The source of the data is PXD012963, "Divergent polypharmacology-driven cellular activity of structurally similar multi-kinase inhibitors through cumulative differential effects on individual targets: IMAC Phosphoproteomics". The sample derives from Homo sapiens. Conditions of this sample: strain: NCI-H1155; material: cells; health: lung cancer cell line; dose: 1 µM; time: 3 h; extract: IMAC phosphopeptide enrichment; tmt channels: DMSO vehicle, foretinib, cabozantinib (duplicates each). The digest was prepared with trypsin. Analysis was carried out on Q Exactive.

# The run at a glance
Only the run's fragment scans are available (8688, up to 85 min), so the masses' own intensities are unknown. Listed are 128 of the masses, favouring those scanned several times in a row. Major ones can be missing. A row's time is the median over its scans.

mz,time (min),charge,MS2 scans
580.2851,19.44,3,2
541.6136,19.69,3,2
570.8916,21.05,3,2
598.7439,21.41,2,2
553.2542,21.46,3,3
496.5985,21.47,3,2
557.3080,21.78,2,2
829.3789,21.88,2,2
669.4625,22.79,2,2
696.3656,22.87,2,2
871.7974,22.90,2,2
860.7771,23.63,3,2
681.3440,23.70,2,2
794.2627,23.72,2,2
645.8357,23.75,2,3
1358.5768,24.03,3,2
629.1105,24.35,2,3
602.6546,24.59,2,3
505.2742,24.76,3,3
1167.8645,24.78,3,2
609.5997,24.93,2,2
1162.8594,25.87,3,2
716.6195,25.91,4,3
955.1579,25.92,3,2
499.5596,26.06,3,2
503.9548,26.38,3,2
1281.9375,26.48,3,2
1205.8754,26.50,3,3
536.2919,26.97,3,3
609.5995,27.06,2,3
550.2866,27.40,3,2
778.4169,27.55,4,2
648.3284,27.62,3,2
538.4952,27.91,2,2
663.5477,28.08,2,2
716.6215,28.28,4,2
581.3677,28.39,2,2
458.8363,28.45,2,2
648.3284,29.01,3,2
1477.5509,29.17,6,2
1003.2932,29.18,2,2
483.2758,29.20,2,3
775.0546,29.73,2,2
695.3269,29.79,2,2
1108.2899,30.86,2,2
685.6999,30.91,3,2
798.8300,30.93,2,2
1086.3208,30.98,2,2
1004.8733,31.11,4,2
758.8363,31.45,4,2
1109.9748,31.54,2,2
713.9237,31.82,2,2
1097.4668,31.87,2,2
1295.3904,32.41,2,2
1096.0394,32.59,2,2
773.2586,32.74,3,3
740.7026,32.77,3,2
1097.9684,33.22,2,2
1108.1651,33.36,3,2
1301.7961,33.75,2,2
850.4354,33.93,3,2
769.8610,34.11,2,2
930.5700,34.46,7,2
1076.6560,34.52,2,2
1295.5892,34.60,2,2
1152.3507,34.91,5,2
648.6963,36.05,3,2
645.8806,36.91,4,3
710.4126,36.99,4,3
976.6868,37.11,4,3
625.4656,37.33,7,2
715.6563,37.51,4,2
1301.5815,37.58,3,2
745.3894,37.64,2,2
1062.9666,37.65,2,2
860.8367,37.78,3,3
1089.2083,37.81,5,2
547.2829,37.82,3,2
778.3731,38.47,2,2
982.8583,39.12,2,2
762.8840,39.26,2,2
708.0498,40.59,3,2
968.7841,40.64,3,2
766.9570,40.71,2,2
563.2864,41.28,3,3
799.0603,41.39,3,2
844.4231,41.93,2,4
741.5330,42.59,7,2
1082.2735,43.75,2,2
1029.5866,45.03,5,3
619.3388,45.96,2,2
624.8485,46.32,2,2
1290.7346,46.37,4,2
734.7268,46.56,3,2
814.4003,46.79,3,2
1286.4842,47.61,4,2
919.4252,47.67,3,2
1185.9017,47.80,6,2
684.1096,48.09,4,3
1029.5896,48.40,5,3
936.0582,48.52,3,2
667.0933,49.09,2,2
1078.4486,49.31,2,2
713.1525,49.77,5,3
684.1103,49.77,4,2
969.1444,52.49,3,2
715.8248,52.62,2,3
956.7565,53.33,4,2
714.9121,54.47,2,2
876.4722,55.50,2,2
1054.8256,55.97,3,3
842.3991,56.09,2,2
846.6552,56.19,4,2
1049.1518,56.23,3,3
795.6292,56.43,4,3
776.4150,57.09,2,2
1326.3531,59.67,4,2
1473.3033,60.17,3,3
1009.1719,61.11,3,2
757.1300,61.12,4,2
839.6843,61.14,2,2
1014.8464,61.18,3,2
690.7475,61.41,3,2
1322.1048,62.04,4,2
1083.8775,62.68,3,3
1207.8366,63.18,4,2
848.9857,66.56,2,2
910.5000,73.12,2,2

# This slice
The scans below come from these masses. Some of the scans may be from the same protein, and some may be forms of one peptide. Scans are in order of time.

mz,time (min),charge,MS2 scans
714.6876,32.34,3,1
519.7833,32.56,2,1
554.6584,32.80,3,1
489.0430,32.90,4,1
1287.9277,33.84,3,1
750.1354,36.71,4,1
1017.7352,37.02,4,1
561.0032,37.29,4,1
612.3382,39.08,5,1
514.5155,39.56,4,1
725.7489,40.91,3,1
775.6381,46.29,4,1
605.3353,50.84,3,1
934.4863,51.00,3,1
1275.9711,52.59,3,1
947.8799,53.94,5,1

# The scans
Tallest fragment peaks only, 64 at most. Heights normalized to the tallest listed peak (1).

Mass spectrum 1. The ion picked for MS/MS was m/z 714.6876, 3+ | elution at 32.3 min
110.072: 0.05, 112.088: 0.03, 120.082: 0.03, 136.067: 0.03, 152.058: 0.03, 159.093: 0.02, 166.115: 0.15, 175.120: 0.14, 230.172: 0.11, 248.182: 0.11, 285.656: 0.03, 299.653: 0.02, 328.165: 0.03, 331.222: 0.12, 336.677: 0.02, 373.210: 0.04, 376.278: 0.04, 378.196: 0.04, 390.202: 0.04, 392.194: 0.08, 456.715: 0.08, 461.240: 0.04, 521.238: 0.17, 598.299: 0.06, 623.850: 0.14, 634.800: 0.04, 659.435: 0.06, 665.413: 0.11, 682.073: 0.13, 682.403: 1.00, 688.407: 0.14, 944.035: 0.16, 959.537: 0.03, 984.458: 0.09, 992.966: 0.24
What it could be: {"[+229.1629]-C[+57.0215]AHGQEELNEWLDRR": 0.99}
Matched peaks:
110.072: 0.05 "imm. H", 112.088: 0.03 "imm. R-NH3", 120.082: 0.03 "unassigned", 136.067: 0.03 "unassigned", 152.058: 0.03 "unassigned", 159.093: 0.02 "imm. W", 166.115: 0.15 "y2++", 175.120: 0.14 "y1+", 230.172: 0.11 "intact tag", 248.182: 0.11 "unassigned", 285.656: 0.03 "unassigned", 299.653: 0.02 "b3++", 328.165: 0.03 "b4++", 331.222: 0.12 "y2+", 336.677: 0.02 "unassigned", 373.210: 0.04 "y5++", 376.278: 0.04 "unassigned", 378.196: 0.04 "unassigned", 390.202: 0.04 "b1+", 392.194: 0.08 "b5++", 456.715: 0.08 "b6++", 461.240: 0.04 "b2+", 521.238: 0.17 "b7++", 598.299: 0.06 "b3+", 623.850: 0.14 "unassigned", 634.800: 0.04 "b9++", 659.435: 0.06 "unassigned", 665.413: 0.11 "unassigned", 682.073: 0.13 "unassigned", 682.403: 1.00 "unassigned", 688.407: 0.14 "unassigned", 944.035: 0.16 "unassigned", 959.537: 0.03 "unassigned", 984.458: 0.09 "unassigned", 992.966: 0.24 "unassigned"

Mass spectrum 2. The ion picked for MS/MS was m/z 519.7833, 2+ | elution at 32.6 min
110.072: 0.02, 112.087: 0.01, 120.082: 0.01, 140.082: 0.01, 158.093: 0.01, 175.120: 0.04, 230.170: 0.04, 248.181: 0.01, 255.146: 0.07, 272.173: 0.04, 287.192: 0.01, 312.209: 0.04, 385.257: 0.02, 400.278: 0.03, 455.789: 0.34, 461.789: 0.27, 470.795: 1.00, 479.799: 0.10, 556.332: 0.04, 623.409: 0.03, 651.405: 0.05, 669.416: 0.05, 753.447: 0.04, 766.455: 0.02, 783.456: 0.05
What it could be: {"[+229.1629]-GISS[+79.9663]LPR": 0.55, "[+229.1629]-GIS[+79.9663]SLPR": 0.45}
These differ only in where the modification sits.
Matched peaks, assuming the first:
110.072: 0.02 "unassigned", 112.087: 0.01 "imm. R-NH3", 120.082: 0.01 "unassigned", 140.082: 0.01 "unassigned", 158.093: 0.01 "y1-NH3+", 175.120: 0.04 "y1+", 230.170: 0.04 "intact tag", 248.181: 0.01 "unassigned", 255.146: 0.07 "y2-NH3+", 272.173: 0.04 "y2+", 287.192: 0.01 "b1+", 312.209: 0.04 "unassigned", 385.257: 0.02 "y3+", 400.278: 0.03 "b2+", 455.789: 0.34 "unassigned", 461.789: 0.27 "unassigned", 470.795: 1.00 "precursor-H3PO4++", 479.799: 0.10 "unassigned", 556.332: 0.04 "b4-H3PO4+", 623.409: 0.03 "unassigned", 651.405: 0.05 "unassigned", 669.416: 0.05 "b5-H3PO4+", 753.447: 0.04 "unassigned", 766.455: 0.02 "unassigned", 783.456: 0.05 "unassigned"

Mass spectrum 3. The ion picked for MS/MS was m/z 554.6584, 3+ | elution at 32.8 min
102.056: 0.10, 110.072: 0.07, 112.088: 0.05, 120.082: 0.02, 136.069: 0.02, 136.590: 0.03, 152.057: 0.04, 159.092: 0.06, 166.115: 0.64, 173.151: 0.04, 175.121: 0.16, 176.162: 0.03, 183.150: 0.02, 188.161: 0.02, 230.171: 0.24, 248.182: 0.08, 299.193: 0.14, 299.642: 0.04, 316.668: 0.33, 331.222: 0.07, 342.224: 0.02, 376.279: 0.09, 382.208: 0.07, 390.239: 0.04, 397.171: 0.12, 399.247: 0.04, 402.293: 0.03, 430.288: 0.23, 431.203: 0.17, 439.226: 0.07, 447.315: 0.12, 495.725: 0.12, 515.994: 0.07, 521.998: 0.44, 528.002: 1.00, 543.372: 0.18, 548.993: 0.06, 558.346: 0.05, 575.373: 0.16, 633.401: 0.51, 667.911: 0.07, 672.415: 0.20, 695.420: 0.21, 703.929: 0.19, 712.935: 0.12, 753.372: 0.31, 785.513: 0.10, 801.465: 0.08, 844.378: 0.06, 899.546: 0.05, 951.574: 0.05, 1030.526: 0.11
What it could be: {"[+229.1629]-S[+79.9663]PLRNPLQAK[+229.1629]": 0.99}
Matched peaks:
102.056: 0.10 "unassigned", 110.072: 0.07 "unassigned", 112.088: 0.05 "imm. R-NH3", 120.082: 0.02 "unassigned", 136.069: 0.02 "unassigned", 136.590: 0.03 "unassigned", 152.057: 0.04 "unassigned", 159.092: 0.06 "unassigned", 166.115: 0.64 "unassigned", 173.151: 0.04 "unassigned", 175.121: 0.16 "unassigned", 176.162: 0.03 "unassigned", 183.150: 0.02 "unassigned", 188.161: 0.02 "unassigned", 230.171: 0.24 "intact tag", 248.182: 0.08 "unassigned", 299.193: 0.14 "unassigned", 299.642: 0.04 "unassigned", 316.668: 0.33 "unassigned", 331.222: 0.07 "unassigned", 342.224: 0.02 "unassigned", 376.279: 0.09 "y1+", 382.208: 0.07 "b4++", 390.239: 0.04 "b5-H3PO4++", 397.171: 0.12 "b1+", 399.247: 0.04 "unassigned", 402.293: 0.03 "unassigned", 430.288: 0.23 "y2-NH3+", 431.203: 0.17 "unassigned", 439.226: 0.07 "b5++", 447.315: 0.12 "y2+", 495.725: 0.12 "unassigned", 515.994: 0.07 "unassigned", 521.998: 0.44 "precursor-H3PO4+++", 528.002: 1.00 "unassigned", 543.372: 0.18 "unassigned", 548.993: 0.06 "unassigned", 558.346: 0.05 "y3-NH3+", 575.373: 0.16 "y3+", 633.401: 0.51 "y9++", 667.911: 0.07 "unassigned", 672.415: 0.20 "unassigned", 695.420: 0.21 "unassigned", 703.929: 0.19 "unassigned", 712.935: 0.12 "unassigned", 753.372: 0.31 "unassigned", 785.513: 0.10 "y5+", 801.465: 0.08 "unassigned", 844.378: 0.06 "unassigned", 899.546: 0.05 "y6+", 951.574: 0.05 "unassigned", 1030.526: 0.11 "unassigned"

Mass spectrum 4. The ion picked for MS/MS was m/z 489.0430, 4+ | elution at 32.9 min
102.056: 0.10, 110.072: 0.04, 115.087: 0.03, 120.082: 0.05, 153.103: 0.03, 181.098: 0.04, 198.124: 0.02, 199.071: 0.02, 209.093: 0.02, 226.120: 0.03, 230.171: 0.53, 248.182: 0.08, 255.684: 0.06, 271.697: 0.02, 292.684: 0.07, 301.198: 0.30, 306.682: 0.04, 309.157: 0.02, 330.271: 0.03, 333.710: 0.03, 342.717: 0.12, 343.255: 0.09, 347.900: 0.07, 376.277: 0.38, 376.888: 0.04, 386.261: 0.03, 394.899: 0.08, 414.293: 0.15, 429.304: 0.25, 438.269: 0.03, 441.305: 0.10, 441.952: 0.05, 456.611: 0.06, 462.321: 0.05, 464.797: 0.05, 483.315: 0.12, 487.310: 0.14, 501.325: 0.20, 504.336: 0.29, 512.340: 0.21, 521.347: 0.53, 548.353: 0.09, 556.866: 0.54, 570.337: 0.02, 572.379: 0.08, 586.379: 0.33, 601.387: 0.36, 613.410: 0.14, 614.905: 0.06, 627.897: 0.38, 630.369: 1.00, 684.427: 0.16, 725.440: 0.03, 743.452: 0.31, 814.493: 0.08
What it could be: {"[+229.1629]-LASELAK[+229.1629]T[+79.9663]PQK[+229.1629]": 0.99}
Matched peaks:
102.056: 0.10 "imm. E", 110.072: 0.04 "unassigned", 115.087: 0.03 "unassigned", 120.082: 0.05 "unassigned", 153.103: 0.03 "unassigned", 181.098: 0.04 "unassigned", 198.124: 0.02 "int PQ-CO", 199.071: 0.02 "unassigned", 209.093: 0.02 "unassigned", 226.120: 0.03 "int PQ", 230.171: 0.53 "intact tag", 248.182: 0.08 "unassigned", 255.684: 0.06 "unassigned", 271.697: 0.02 "unassigned", 292.684: 0.07 "y3-NH3++", 301.198: 0.30 "y3++", 306.682: 0.04 "unassigned", 309.157: 0.02 "unassigned", 330.271: 0.03 "unassigned", 333.710: 0.03 "unassigned", 342.717: 0.12 "y4-H3PO4++", 343.255: 0.09 "b1+", 347.900: 0.07 "unassigned", 376.277: 0.38 "y1+", 376.888: 0.04 "unassigned", 386.261: 0.03 "unassigned", 394.899: 0.08 "unassigned", 414.293: 0.15 "b2+", 429.304: 0.25 "int AK[+229.1629]", 438.269: 0.03 "unassigned", 441.305: 0.10 "unassigned", 441.952: 0.05 "unassigned", 456.611: 0.06 "unassigned", 462.321: 0.05 "unassigned", 464.797: 0.05 "unassigned", 483.315: 0.12 "b3-H2O+", 487.310: 0.14 "y2-NH3+", 501.325: 0.20 "b3+", 504.336: 0.29 "y2+", 512.340: 0.21 "unassigned", 521.347: 0.53 "y5-H3PO4++", 548.353: 0.09 "unassigned", 556.866: 0.54 "y6-H3PO4++", 570.337: 0.02 "y5++", 572.379: 0.08 "unassigned", 586.379: 0.33 "b7++", 601.387: 0.36 "y3+", 613.410: 0.14 "y7-H3PO4++", 614.905: 0.06 "unassigned", 627.897: 0.38 "b8-H3PO4++", 630.369: 1.00 "b4+", 684.427: 0.16 "y4-H3PO4+", 725.440: 0.03 "b5-H2O+", 743.452: 0.31 "b5+", 814.493: 0.08 "b6+"

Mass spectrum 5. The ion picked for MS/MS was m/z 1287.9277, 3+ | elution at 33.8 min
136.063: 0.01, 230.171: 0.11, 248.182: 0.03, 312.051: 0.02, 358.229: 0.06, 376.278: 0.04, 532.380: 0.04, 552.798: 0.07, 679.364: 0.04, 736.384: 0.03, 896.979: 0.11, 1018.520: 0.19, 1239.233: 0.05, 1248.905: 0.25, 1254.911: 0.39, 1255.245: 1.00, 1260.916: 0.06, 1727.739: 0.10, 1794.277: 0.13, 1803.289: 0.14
What it could be: {"[+229.1629]-QTGYGWIC[+57.0215]QEC[+57.0215]DSS[+79.9663]SSK[+229.1629]EDENEAERK[+229.1629] via the M+1 peak": 0.40, "[+229.1629]-QTGYGWIC[+57.0215]QEC[+57.0215]DSSS[+79.9663]SK[+229.1629]EDENEAERK[+229.1629] via the M+1 peak": 0.25, "[+229.1629]-QTGYGWIC[+57.0215]QEC[+57.0215]DS[+79.9663]SSSK[+229.1629]EDENEAERK[+229.1629] via the M+1 peak": 0.20, "anything else": 0.15}
These differ only in where the modification sits.
Matched peaks, assuming the first:
136.063: 0.01 "unassigned", 230.171: 0.11 "intact tag", 248.182: 0.03 "unassigned", 312.051: 0.02 "unassigned", 358.229: 0.06 "b1+", 376.278: 0.04 "y1+", 532.380: 0.04 "y2+", 552.798: 0.07 "y7++", 679.364: 0.04 "b4+", 736.384: 0.03 "b5+", 896.979: 0.11 "y11++", 1018.520: 0.19 "b7-NH3+", 1239.233: 0.05 "unassigned", 1248.905: 0.25 "unassigned", 1254.911: 0.39 "unassigned", 1255.245: 1.00 "unassigned", 1260.916: 0.06 "unassigned", 1727.739: 0.10 "b12+", 1794.277: 0.13 "unassigned", 1803.289: 0.14 "unassigned"

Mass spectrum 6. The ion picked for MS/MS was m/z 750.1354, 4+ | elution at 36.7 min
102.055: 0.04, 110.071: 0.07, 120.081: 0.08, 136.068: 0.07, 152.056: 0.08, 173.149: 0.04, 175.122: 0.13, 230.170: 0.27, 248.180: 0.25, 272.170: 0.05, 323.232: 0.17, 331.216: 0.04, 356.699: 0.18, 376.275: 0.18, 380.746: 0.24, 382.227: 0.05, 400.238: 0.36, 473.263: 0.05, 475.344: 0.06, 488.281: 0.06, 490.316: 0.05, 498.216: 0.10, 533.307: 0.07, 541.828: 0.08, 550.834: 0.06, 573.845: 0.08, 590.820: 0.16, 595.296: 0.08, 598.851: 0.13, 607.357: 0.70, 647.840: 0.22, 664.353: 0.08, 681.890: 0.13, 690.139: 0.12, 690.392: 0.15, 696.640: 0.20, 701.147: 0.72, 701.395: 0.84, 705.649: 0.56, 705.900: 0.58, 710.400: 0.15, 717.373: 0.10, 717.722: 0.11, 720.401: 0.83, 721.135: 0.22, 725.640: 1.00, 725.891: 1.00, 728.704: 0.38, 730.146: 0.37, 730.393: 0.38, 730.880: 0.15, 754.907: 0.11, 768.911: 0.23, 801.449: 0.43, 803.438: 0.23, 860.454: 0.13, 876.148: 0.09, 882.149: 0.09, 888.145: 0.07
What it could be: {"[+229.1629]-TS[+79.9663]PLK[+229.1629]DNPS[+79.9663]PEPQLDDIK[+229.1629]R": 0.95}
Matched peaks:
102.055: 0.04 "imm. E", 110.071: 0.07 "unassigned", 120.081: 0.08 "unassigned", 136.068: 0.07 "unassigned", 152.056: 0.08 "unassigned", 173.149: 0.04 "unassigned", 175.122: 0.13 "unassigned", 230.170: 0.27 "intact tag", 248.180: 0.25 "unassigned", 272.170: 0.05 "unassigned", 323.232: 0.17 "y3++", 331.216: 0.04 "b1+", 356.699: 0.18 "unassigned", 376.275: 0.18 "unassigned", 380.746: 0.24 "y4++", 382.227: 0.05 "unassigned", 400.238: 0.36 "b2-H3PO4+", 473.263: 0.05 "unassigned", 475.344: 0.06 "unassigned", 488.281: 0.06 "unassigned", 490.316: 0.05 "unassigned", 498.216: 0.10 "b2+", 533.307: 0.07 "b5++", 541.828: 0.08 "b6-H3PO4++", 550.834: 0.06 "unassigned", 573.845: 0.08 "unassigned", 590.820: 0.16 "b6++", 595.296: 0.08 "unassigned", 598.851: 0.13 "b7-H3PO4++", 607.357: 0.70 "y8++", 647.840: 0.22 "b7++", 664.353: 0.08 "unassigned", 681.890: 0.13 "unassigned", 690.139: 0.12 "unassigned", 690.392: 0.15 "unassigned", 696.640: 0.20 "unassigned", 701.147: 0.72 "unassigned", 701.395: 0.84 "int DDIK[+229.1629]", 705.649: 0.56 "unassigned", 705.900: 0.58 "unassigned", 710.400: 0.15 "unassigned", 717.373: 0.10 "unassigned", 717.722: 0.11 "unassigned", 720.401: 0.83 "y10++", 721.135: 0.22 "unassigned", 725.640: 1.00 "precursor-H3PO4++++", 725.891: 1.00 "precursor-H3PO4++++ iso1", 728.704: 0.38 "unassigned", 730.146: 0.37 "unassigned", 730.393: 0.38 "unassigned", 730.880: 0.15 "b9-H3PO4++", 754.907: 0.11 "y11-H3PO4++", 768.911: 0.23 "unassigned", 801.449: 0.43 "unassigned", 803.438: 0.23 "y12-H3PO4++", 860.454: 0.13 "y13-H3PO4++", 876.148: 0.09 "unassigned", 882.149: 0.09 "unassigned", 888.145: 0.07 "unassigned"

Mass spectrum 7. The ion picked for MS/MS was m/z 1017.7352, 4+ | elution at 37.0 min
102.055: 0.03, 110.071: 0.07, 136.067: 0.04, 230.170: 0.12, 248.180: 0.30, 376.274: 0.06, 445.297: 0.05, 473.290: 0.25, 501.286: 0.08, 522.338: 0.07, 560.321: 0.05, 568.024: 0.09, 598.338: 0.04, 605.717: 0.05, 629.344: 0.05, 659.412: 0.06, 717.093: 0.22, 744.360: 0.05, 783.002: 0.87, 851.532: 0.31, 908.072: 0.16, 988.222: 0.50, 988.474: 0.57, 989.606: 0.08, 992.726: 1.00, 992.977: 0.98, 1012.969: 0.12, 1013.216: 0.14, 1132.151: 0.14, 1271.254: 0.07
What it could be: no peptide assigned

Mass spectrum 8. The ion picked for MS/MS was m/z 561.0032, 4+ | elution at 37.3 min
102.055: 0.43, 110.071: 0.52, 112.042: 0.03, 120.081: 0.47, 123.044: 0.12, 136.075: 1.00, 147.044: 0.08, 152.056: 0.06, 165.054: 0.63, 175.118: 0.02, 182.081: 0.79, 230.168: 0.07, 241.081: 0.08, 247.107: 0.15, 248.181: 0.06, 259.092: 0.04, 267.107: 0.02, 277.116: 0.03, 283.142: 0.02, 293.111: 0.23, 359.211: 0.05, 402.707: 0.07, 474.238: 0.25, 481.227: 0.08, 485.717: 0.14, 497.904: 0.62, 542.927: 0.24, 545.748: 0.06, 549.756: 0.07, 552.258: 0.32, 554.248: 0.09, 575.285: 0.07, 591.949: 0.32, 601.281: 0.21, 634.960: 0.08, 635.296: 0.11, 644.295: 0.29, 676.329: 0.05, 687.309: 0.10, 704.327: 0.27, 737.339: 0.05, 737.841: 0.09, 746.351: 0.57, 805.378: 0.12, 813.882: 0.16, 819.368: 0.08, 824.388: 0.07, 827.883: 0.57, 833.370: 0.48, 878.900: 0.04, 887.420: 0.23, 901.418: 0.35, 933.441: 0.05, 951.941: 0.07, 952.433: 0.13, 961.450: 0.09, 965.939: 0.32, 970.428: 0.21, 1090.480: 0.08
What it could be: {"[+229.1629]-EDTEEHHLRDYFEEY": 0.99}
Matched peaks:
102.055: 0.43 "imm. E", 110.071: 0.52 "imm. H", 112.042: 0.03 "unassigned", 120.081: 0.47 "imm. F", 123.044: 0.12 "unassigned", 136.075: 1.00 "imm. Y", 147.044: 0.08 "unassigned", 152.056: 0.06 "unassigned", 165.054: 0.63 "unassigned", 175.118: 0.02 "unassigned", 182.081: 0.79 "y1+", 230.168: 0.07 "intact tag", 241.081: 0.08 "int EE-H2O", 247.107: 0.15 "unassigned", 248.181: 0.06 "unassigned", 259.092: 0.04 "int EE", 267.107: 0.02 "int EH", 277.116: 0.03 "int FE", 283.142: 0.02 "unassigned", 293.111: 0.23 "y2-H2O+", 359.211: 0.05 "b1+", 402.707: 0.07 "unassigned", 474.238: 0.25 "b2+", 481.227: 0.08 "unassigned", 485.717: 0.14 "b6++", 497.904: 0.62 "b10+++", 542.927: 0.24 "unassigned", 545.748: 0.06 "unassigned", 549.756: 0.07 "unassigned", 552.258: 0.32 "b11+++", 554.248: 0.09 "b7++", 575.285: 0.07 "b3+", 591.949: 0.32 "unassigned", 601.281: 0.21 "b12+++", 634.960: 0.08 "unassigned", 635.296: 0.11 "unassigned", 644.295: 0.29 "b13+++", 676.329: 0.05 "a4+", 687.309: 0.10 "b14+++", 704.327: 0.27 "b4+", 737.339: 0.05 "unassigned", 737.841: 0.09 "b10-NH3++", 746.351: 0.57 "b10++", 805.378: 0.12 "a5+", 813.882: 0.16 "unassigned", 819.368: 0.08 "b11-NH3++", 824.388: 0.07 "unassigned", 827.883: 0.57 "b11++", 833.370: 0.48 "b5+", 878.900: 0.04 "unassigned", 887.420: 0.23 "unassigned", 901.418: 0.35 "b12++", 933.441: 0.05 "unassigned", 951.941: 0.07 "unassigned", 952.433: 0.13 "unassigned", 961.450: 0.09 "unassigned", 965.939: 0.32 "b13++", 970.428: 0.21 "b6+", 1090.480: 0.08 "unassigned"

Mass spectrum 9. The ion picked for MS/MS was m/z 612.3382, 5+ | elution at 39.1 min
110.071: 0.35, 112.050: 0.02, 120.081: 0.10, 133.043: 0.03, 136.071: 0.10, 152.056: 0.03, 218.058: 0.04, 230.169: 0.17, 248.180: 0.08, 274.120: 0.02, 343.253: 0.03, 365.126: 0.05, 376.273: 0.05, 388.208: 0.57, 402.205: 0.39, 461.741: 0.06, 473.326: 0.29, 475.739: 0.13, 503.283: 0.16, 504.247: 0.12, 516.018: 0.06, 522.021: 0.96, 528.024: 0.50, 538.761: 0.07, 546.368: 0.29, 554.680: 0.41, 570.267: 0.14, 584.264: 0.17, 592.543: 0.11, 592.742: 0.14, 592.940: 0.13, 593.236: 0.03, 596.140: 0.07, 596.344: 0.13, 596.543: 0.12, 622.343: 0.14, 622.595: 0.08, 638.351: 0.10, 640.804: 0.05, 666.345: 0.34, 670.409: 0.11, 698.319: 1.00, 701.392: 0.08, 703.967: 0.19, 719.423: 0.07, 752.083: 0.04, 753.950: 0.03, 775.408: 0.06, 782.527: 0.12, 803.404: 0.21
What it could be: {"[+229.1629]-LC[+57.0215]YHFGC[+57.0215]LDPPLK[+229.1629]K[+229.1629]S[+79.9663]PK[+229.1629] via the M+1 peak": 0.99}
Matched peaks:
110.071: 0.35 "imm. H", 112.050: 0.02 "unassigned", 120.081: 0.10 "imm. F", 133.043: 0.03 "imm. C(cam)", 136.071: 0.10 "unassigned", 152.056: 0.03 "unassigned", 218.058: 0.04 "int GC[+57.0215]", 230.169: 0.17 "intact tag", 248.180: 0.08 "unassigned", 274.120: 0.02 "int C[+57.0215]L", 343.253: 0.03 "b1+", 365.126: 0.05 "int FGC[+57.0215]", 376.273: 0.05 "y1+", 388.208: 0.57 "unassigned", 402.205: 0.39 "b4++", 461.741: 0.06 "unassigned", 473.326: 0.29 "y2+", 475.739: 0.13 "b5++", 503.283: 0.16 "b2+", 504.247: 0.12 "b6++", 516.018: 0.06 "unassigned", 522.021: 0.96 "unassigned", 528.024: 0.50 "unassigned", 538.761: 0.07 "unassigned", 546.368: 0.29 "unassigned", 554.680: 0.41 "y8+++", 570.267: 0.14 "unassigned", 584.264: 0.17 "b7++", 592.543: 0.11 "precursor-H3PO4^5", 592.742: 0.14 "precursor-H3PO4^5 iso1", 592.940: 0.13 "precursor-H3PO4^5 iso2", 593.236: 0.03 "unassigned", 596.140: 0.07 "unassigned", 596.344: 0.13 "unassigned", 596.543: 0.12 "unassigned", 622.343: 0.14 "unassigned", 622.595: 0.08 "unassigned", 638.351: 0.10 "a3+", 640.804: 0.05 "b8++", 666.345: 0.34 "b3+", 670.409: 0.11 "unassigned", 698.319: 1.00 "b9++", 701.392: 0.08 "unassigned", 703.967: 0.19 "unassigned", 719.423: 0.07 "unassigned", 752.083: 0.04 "y13+++", 753.950: 0.03 "unassigned", 775.408: 0.06 "a4+", 782.527: 0.12 "y8-H3PO4++", 803.404: 0.21 "b4+"

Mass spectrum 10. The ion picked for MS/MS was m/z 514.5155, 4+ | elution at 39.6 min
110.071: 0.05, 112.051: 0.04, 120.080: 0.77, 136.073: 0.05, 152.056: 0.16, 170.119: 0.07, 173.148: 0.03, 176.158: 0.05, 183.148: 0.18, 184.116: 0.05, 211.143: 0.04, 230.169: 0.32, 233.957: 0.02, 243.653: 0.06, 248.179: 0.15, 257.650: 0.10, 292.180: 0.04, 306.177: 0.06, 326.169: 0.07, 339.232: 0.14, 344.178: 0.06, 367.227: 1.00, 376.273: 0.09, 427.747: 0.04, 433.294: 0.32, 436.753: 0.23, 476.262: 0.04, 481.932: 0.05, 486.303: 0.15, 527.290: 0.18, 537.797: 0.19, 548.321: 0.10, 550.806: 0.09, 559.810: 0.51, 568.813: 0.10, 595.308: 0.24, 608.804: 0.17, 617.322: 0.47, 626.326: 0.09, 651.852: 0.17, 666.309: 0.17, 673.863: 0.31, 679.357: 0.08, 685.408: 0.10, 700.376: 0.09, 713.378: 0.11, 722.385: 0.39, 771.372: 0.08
What it could be: {"[+229.1629]-HFPLDLRTS[+79.9663]MDGK[+229.1629]": 0.65, "[+229.1629]-HFPLDLRT[+79.9663]SMDGK[+229.1629]": 0.30}
These differ only in where the modification sits.
Matched peaks, assuming the first:
110.071: 0.05 "imm. H", 112.051: 0.04 "unassigned", 120.080: 0.77 "imm. F", 136.073: 0.05 "unassigned", 152.056: 0.16 "unassigned", 170.119: 0.07 "unassigned", 173.148: 0.03 "unassigned", 176.158: 0.05 "unassigned", 183.148: 0.18 "int PL-CO", 184.116: 0.05 "b1++", 211.143: 0.04 "int PL", 230.169: 0.32 "intact tag", 233.957: 0.02 "unassigned", 243.653: 0.06 "unassigned", 248.179: 0.15 "unassigned", 257.650: 0.10 "b2++", 292.180: 0.04 "unassigned", 306.177: 0.06 "b3++", 326.169: 0.07 "int PLD", 339.232: 0.14 "a1+", 344.178: 0.06 "unassigned", 367.227: 1.00 "b1+", 376.273: 0.09 "y1+", 427.747: 0.04 "unassigned", 433.294: 0.32 "y2+", 436.753: 0.23 "unassigned", 476.262: 0.04 "unassigned", 481.932: 0.05 "unassigned", 486.303: 0.15 "a2+", 527.290: 0.18 "unassigned", 537.797: 0.19 "unassigned", 548.321: 0.10 "y3+", 550.806: 0.09 "unassigned", 559.810: 0.51 "y8-H3PO4++", 568.813: 0.10 "unassigned", 595.308: 0.24 "unassigned", 608.804: 0.17 "unassigned", 617.322: 0.47 "y9-H3PO4++", 626.326: 0.09 "unassigned", 651.852: 0.17 "unassigned", 666.309: 0.17 "y9++", 673.863: 0.31 "y10-H3PO4++", 679.357: 0.08 "y4+", 685.408: 0.10 "unassigned", 700.376: 0.09 "unassigned", 713.378: 0.11 "unassigned", 722.385: 0.39 "y11-H3PO4++", 771.372: 0.08 "y11++"

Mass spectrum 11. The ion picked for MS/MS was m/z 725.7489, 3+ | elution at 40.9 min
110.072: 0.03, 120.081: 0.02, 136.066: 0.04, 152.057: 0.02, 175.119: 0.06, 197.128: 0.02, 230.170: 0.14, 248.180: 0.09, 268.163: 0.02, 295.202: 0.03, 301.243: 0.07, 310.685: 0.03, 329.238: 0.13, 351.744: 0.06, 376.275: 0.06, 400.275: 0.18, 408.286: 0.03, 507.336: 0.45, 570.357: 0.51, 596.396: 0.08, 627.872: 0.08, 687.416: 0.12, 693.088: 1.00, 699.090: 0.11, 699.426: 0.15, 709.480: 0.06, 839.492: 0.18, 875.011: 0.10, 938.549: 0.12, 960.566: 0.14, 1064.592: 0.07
What it could be: {"[+229.1629]-VAPVINN[+0.9840]GS[+79.9663]PTILGK[+229.1629]R": 0.90}
Matched peaks:
110.072: 0.03 "unassigned", 120.081: 0.02 "unassigned", 136.066: 0.04 "unassigned", 152.057: 0.02 "unassigned", 175.119: 0.06 "y1+", 197.128: 0.02 "int PV", 230.170: 0.14 "intact tag", 248.180: 0.09 "unassigned", 268.163: 0.02 "int APV", 295.202: 0.03 "y3++", 301.243: 0.07 "a1+", 310.685: 0.03 "unassigned", 329.238: 0.13 "b1+", 351.744: 0.06 "y4++", 376.275: 0.06 "unassigned", 400.275: 0.18 "b2+", 408.286: 0.03 "y5++", 507.336: 0.45 "y7++", 570.357: 0.51 "y9-H3PO4++", 596.396: 0.08 "b4+", 627.872: 0.08 "y10-H3PO4++", 687.416: 0.12 "unassigned", 693.088: 1.00 "precursor-H3PO4+++", 699.090: 0.11 "unassigned", 699.426: 0.15 "unassigned", 709.480: 0.06 "b5+", 839.492: 0.18 "y14-H3PO4++", 875.011: 0.10 "y15-H3PO4++", 938.549: 0.12 "b7+", 960.566: 0.14 "unassigned", 1064.592: 0.07 "b9-H3PO4+"

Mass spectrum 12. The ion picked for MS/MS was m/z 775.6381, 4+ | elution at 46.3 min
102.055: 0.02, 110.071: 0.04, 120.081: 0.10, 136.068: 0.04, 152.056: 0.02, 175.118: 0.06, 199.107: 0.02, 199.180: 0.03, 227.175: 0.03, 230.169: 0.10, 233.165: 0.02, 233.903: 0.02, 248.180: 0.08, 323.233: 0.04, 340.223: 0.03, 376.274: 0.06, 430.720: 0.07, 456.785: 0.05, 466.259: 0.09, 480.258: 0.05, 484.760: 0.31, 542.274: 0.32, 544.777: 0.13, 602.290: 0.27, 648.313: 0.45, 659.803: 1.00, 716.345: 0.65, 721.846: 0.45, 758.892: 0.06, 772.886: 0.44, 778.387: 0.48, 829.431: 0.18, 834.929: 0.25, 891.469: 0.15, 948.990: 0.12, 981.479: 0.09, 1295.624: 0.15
What it could be: {"[+229.1629]-DRTSGNVEDDLIIFPDDC[+57.0215]EFK[+229.1629]R": 0.99}
Matched peaks:
102.055: 0.02 "imm. E", 110.071: 0.04 "unassigned", 120.081: 0.10 "imm. F", 136.068: 0.04 "unassigned", 152.056: 0.02 "unassigned", 175.118: 0.06 "y1+", 199.107: 0.02 "unassigned", 199.180: 0.03 "int LI-CO", 227.175: 0.03 "int LI", 230.169: 0.10 "intact tag", 233.165: 0.02 "unassigned", 233.903: 0.02 "unassigned", 248.180: 0.08 "unassigned", 323.233: 0.04 "unassigned", 340.223: 0.03 "y3++", 376.274: 0.06 "unassigned", 430.720: 0.07 "b6++", 456.785: 0.05 "unassigned", 466.259: 0.09 "unassigned", 480.258: 0.05 "b7++", 484.760: 0.31 "y5++", 542.274: 0.32 "y6++", 544.777: 0.13 "b8++", 602.290: 0.27 "b9++", 648.313: 0.45 "y8++", 659.803: 1.00 "b10++", 716.345: 0.65 "b11++", 721.846: 0.45 "y9++", 758.892: 0.06 "unassigned", 772.886: 0.44 "b12++", 778.387: 0.48 "y10++", 829.431: 0.18 "b13++", 834.929: 0.25 "y11++", 891.469: 0.15 "y12++", 948.990: 0.12 "y13++", 981.479: 0.09 "unassigned", 1295.624: 0.15 "y8+"

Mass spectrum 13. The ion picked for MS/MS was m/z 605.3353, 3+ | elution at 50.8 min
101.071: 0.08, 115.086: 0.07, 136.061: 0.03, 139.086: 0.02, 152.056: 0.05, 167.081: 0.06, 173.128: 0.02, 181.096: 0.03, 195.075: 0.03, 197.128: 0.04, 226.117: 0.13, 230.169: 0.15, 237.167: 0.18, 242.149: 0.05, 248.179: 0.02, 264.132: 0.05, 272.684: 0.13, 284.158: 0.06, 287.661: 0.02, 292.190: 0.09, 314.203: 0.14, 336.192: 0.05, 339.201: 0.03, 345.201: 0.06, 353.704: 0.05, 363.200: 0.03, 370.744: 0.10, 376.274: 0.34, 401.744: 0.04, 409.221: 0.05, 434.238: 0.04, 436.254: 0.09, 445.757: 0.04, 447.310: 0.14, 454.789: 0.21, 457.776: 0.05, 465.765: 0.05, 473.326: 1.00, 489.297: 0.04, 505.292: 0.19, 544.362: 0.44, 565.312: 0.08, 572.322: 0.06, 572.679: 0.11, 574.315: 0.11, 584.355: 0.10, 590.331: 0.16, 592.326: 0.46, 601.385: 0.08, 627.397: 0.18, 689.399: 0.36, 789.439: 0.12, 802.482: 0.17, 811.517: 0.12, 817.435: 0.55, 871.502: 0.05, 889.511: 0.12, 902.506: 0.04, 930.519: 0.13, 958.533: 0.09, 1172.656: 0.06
What it could be: {"[+229.1629]-SVSSVLSSLT[+79.9663]PAK[+229.1629]": 0.98}
Matched peaks:
101.071: 0.08 "unassigned", 115.086: 0.07 "unassigned", 136.061: 0.03 "unassigned", 139.086: 0.02 "unassigned", 152.056: 0.05 "unassigned", 167.081: 0.06 "unassigned", 173.128: 0.02 "unassigned", 181.096: 0.03 "unassigned", 195.075: 0.03 "unassigned", 197.128: 0.04 "unassigned", 226.117: 0.13 "unassigned", 230.169: 0.15 "intact tag", 237.167: 0.18 "unassigned", 242.149: 0.05 "unassigned", 248.179: 0.02 "unassigned", 264.132: 0.05 "unassigned", 272.684: 0.13 "y3++", 284.158: 0.06 "unassigned", 287.661: 0.02 "unassigned", 292.190: 0.09 "unassigned", 314.203: 0.14 "y4-H3PO4++", 336.192: 0.05 "unassigned", 339.201: 0.03 "unassigned", 345.201: 0.06 "unassigned", 353.704: 0.05 "unassigned", 363.200: 0.03 "unassigned", 370.744: 0.10 "y5-H3PO4++", 376.274: 0.34 "y1+", 401.744: 0.04 "unassigned", 409.221: 0.05 "unassigned", 434.238: 0.04 "unassigned", 436.254: 0.09 "unassigned", 445.757: 0.04 "unassigned", 447.310: 0.14 "y2+", 454.789: 0.21 "unassigned", 457.776: 0.05 "y7-H3PO4++", 465.765: 0.05 "unassigned", 473.326: 1.00 "unassigned", 489.297: 0.04 "unassigned", 505.292: 0.19 "unassigned", 544.362: 0.44 "y3+", 565.312: 0.08 "unassigned", 572.322: 0.06 "b4-H2O+", 572.679: 0.11 "precursor-H3PO4+++", 574.315: 0.11 "unassigned", 584.355: 0.10 "unassigned", 590.331: 0.16 "b4+", 592.326: 0.46 "unassigned", 601.385: 0.08 "unassigned", 627.397: 0.18 "y4-H3PO4+", 689.399: 0.36 "b5+", 789.439: 0.12 "unassigned", 802.482: 0.17 "b6+", 811.517: 0.12 "unassigned", 817.435: 0.55 "unassigned", 871.502: 0.05 "b7-H2O+", 889.511: 0.12 "b7+", 902.506: 0.04 "unassigned", 930.519: 0.13 "unassigned", 958.533: 0.09 "b8-H2O+", 1172.656: 0.06 "b10-H3PO4+"

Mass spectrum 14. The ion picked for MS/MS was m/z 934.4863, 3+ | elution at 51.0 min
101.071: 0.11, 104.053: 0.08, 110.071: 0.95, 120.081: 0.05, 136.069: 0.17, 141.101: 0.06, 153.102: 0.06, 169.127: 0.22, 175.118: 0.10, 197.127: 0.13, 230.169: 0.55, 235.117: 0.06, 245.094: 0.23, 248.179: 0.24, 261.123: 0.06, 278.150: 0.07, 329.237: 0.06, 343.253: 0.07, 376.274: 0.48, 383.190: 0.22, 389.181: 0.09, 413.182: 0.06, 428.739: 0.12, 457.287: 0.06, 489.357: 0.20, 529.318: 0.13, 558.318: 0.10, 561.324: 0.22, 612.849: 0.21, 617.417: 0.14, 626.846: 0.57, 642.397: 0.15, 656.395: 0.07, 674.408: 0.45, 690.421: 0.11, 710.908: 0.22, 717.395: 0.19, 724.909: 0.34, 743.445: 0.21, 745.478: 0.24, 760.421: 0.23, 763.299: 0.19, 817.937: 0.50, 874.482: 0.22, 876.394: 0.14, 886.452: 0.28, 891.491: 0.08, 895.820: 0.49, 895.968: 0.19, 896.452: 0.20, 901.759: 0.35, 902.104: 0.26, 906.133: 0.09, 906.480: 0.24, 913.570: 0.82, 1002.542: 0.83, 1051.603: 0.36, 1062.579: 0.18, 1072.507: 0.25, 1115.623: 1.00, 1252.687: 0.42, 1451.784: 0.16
What it could be: {"[+229.1629]-LGELTMQLHPVADSS[+79.9663]PAGAQIK[+229.1629]": 0.85, "[+229.1629]-LGELTMQLHPVADS[+79.9663]SPAGAQIK[+229.1629]": 0.15}
These differ only in where the modification sits.
Matched peaks, assuming the first:
101.071: 0.11 "imm. Q", 104.053: 0.08 "imm. M", 110.071: 0.95 "imm. H", 120.081: 0.05 "unassigned", 136.069: 0.17 "unassigned", 141.101: 0.06 "unassigned", 153.102: 0.06 "unassigned", 169.127: 0.22 "unassigned", 175.118: 0.10 "unassigned", 197.127: 0.13 "int PV", 230.169: 0.55 "intact tag", 235.117: 0.06 "int HP", 245.094: 0.23 "unassigned", 248.179: 0.24 "unassigned", 261.123: 0.06 "unassigned", 278.150: 0.07 "unassigned", 329.237: 0.06 "unassigned", 343.253: 0.07 "b1+", 376.274: 0.48 "y1+", 383.190: 0.22 "int PVAD", 389.181: 0.09 "unassigned", 413.182: 0.06 "unassigned", 428.739: 0.12 "unassigned", 457.287: 0.06 "y7++", 489.357: 0.20 "y2+", 529.318: 0.13 "b3+", 558.318: 0.10 "unassigned", 561.324: 0.22 "unassigned", 612.849: 0.21 "unassigned", 617.417: 0.14 "y3+", 626.846: 0.57 "b9++", 642.397: 0.15 "b4+", 656.395: 0.07 "unassigned", 674.408: 0.45 "unassigned", 690.421: 0.11 "unassigned", 710.908: 0.22 "unassigned", 717.395: 0.19 "unassigned", 724.909: 0.34 "b11++", 743.445: 0.21 "b5+", 745.478: 0.24 "y5+", 760.421: 0.23 "b12++", 763.299: 0.19 "unassigned", 817.937: 0.50 "b13++", 874.482: 0.22 "b6+", 876.394: 0.14 "unassigned", 886.452: 0.28 "unassigned", 891.491: 0.08 "unassigned", 895.820: 0.49 "unassigned", 895.968: 0.19 "b15-H3PO4++", 896.452: 0.20 "unassigned", 901.759: 0.35 "unassigned", 902.104: 0.26 "unassigned", 906.133: 0.09 "unassigned", 906.480: 0.24 "unassigned", 913.570: 0.82 "y7+", 1002.542: 0.83 "b7+", 1051.603: 0.36 "unassigned", 1062.579: 0.18 "unassigned", 1072.507: 0.25 "unassigned", 1115.623: 1.00 "b8+", 1252.687: 0.42 "b9+", 1451.784: 0.16 "y13-H3PO4+"

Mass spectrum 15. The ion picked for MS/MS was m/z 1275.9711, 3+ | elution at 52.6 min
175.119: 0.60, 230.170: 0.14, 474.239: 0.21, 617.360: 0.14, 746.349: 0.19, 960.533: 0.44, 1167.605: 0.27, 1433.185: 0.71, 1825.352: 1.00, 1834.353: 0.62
What it could be: {"[+229.1629]-EDTEEHHLRDYFEEYGK[+229.1629]IDTIEIITDR via the M+1 peak": 0.60, "anything else": 0.40}
Matched peaks:
175.119: 0.60 "y1+", 230.170: 0.14 "intact tag", 474.239: 0.21 "b2+", 617.360: 0.14 "y5+", 746.349: 0.19 "b10++", 960.533: 0.44 "y8+", 1167.605: 0.27 "y17++", 1433.185: 0.71 "b19++", 1825.352: 1.00 "unassigned", 1834.353: 0.62 "unassigned"

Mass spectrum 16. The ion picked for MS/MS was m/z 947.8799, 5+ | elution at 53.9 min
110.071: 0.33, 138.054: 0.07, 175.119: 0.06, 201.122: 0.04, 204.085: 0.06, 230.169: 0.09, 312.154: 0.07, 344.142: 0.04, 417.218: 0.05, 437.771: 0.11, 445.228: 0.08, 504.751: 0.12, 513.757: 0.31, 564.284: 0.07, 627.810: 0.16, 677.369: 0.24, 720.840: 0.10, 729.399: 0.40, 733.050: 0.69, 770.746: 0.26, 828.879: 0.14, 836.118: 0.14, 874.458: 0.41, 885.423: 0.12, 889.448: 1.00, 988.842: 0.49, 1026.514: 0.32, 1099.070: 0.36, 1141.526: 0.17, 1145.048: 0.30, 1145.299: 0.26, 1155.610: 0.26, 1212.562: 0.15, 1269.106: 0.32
What it could be: {"[+229.1629]-TGEK[+229.1629]PNGSVEPERELDLPVDLDDISEADLDHPDLFQNR via the M+2 peak": 0.90}
Matched peaks:
110.071: 0.33 "imm. H", 138.054: 0.07 "unassigned", 175.119: 0.06 "y1+", 201.122: 0.04 "int IS", 204.085: 0.06 "unassigned", 230.169: 0.09 "intact tag", 312.154: 0.07 "int PVD", 344.142: 0.04 "int DLD", 417.218: 0.05 "y3+", 437.771: 0.11 "b4++", 445.228: 0.08 "y7++", 504.751: 0.12 "y8-H2O++", 513.757: 0.31 "y8++", 564.284: 0.07 "y4+", 627.810: 0.16 "y10++", 677.369: 0.24 "y5+", 720.840: 0.10 "y12++", 729.399: 0.40 "b10++", 733.050: 0.69 "b16+++", 770.746: 0.26 "b17+++", 828.879: 0.14 "y14++", 836.118: 0.14 "b19+++", 874.458: 0.41 "b20+++", 885.423: 0.12 "y15++", 889.448: 1.00 "y7+", 988.842: 0.49 "b23+++", 1026.514: 0.32 "y8+", 1099.070: 0.36 "b16++", 1141.526: 0.17 "y9+", 1145.048: 0.30 "unassigned", 1145.299: 0.26 "unassigned", 1155.610: 0.26 "b17++", 1212.562: 0.15 "y21++", 1269.106: 0.32 "y22++"

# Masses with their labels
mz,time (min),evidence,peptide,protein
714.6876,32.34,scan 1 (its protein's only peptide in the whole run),[+229.1629]-C[+57.0215]AHGQEELNEWLDRR,ZC3H7B (rests on one peptide)
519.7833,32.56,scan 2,[+229.1629]-GISS[+79.9663]LPR (site uncertain),LMO7
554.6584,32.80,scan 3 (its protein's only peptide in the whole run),[+229.1629]-S[+79.9663]PLRNPLQAK[+229.1629],HIVEP1 (rests on one peptide)
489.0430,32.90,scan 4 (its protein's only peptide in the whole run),[+229.1629]-LASELAK[+229.1629]T[+79.9663]PQK[+229.1629],ORC2 (rests on one peptide)
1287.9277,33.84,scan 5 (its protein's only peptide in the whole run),[+229.1629]-QTGYGWIC[+57.0215]QEC[+57.0215]DSS[+79.9663]SSK[+229.1629]EDENEAERK[+229.1629] via the M+1 peak (site uncertain),PHF14 (rests on one peptide)
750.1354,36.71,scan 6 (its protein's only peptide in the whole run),[+229.1629]-TS[+79.9663]PLK[+229.1629]DNPS[+79.9663]PEPQLDDIK[+229.1629]R,EAF1 (rests on one peptide)
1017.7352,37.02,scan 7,unknown,-
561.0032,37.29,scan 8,[+229.1629]-EDTEEHHLRDYFEEY,HNRNPA2B1
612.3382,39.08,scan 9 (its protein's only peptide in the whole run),[+229.1629]-LC[+57.0215]YHFGC[+57.0215]LDPPLK[+229.1629]K[+229.1629]S[+79.9663]PK[+229.1629] via the M+1 peak,PHF14 (rests on one peptide)
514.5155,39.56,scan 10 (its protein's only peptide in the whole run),[+229.1629]-HFPLDLRTS[+79.9663]MDGK[+229.1629] (site uncertain),AMPD2 (rests on one peptide)
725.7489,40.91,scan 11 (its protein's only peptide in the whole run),[+229.1629]-VAPVINN[+0.9840]GS[+79.9663]PTILGK[+229.1629]R,MTA1 (rests on one peptide)
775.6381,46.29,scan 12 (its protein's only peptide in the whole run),[+229.1629]-DRTSGNVEDDLIIFPDDC[+57.0215]EFK[+229.1629]R,ADRM1 (rests on one peptide)
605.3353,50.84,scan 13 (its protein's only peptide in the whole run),[+229.1629]-SVSSVLSSLT[+79.9663]PAK[+229.1629],MTA1 (rests on one peptide)
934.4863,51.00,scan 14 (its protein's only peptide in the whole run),[+229.1629]-LGELTMQLHPVADSS[+79.9663]PAGAQIK[+229.1629] (site uncertain),BACC1 (rests on one peptide)
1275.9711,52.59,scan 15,[+229.1629]-EDTEEHHLRDYFEEYGK[+229.1629]IDTIEIITDR via the M+1 peak (uncertain),"HNRNPA2B1, if the peptide is right"
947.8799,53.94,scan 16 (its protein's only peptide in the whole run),[+229.1629]-TGEK[+229.1629]PNGSVEPERELDLPVDLDDISEADLDHPDLFQNR via the M+2 peak,SCG2 (rests on one peptide)

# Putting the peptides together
- Scans 5 and 9: 2 peptides of PHD finger protein 14 (PHF14, O94880). These scans cover residues 891-933 of its 948 residues.
- Scans 11 and 13: 2 peptides of Metastasis-associated protein MTA1 (MTA1, Q13330). These scans cover residues 555-583 of its 715 residues.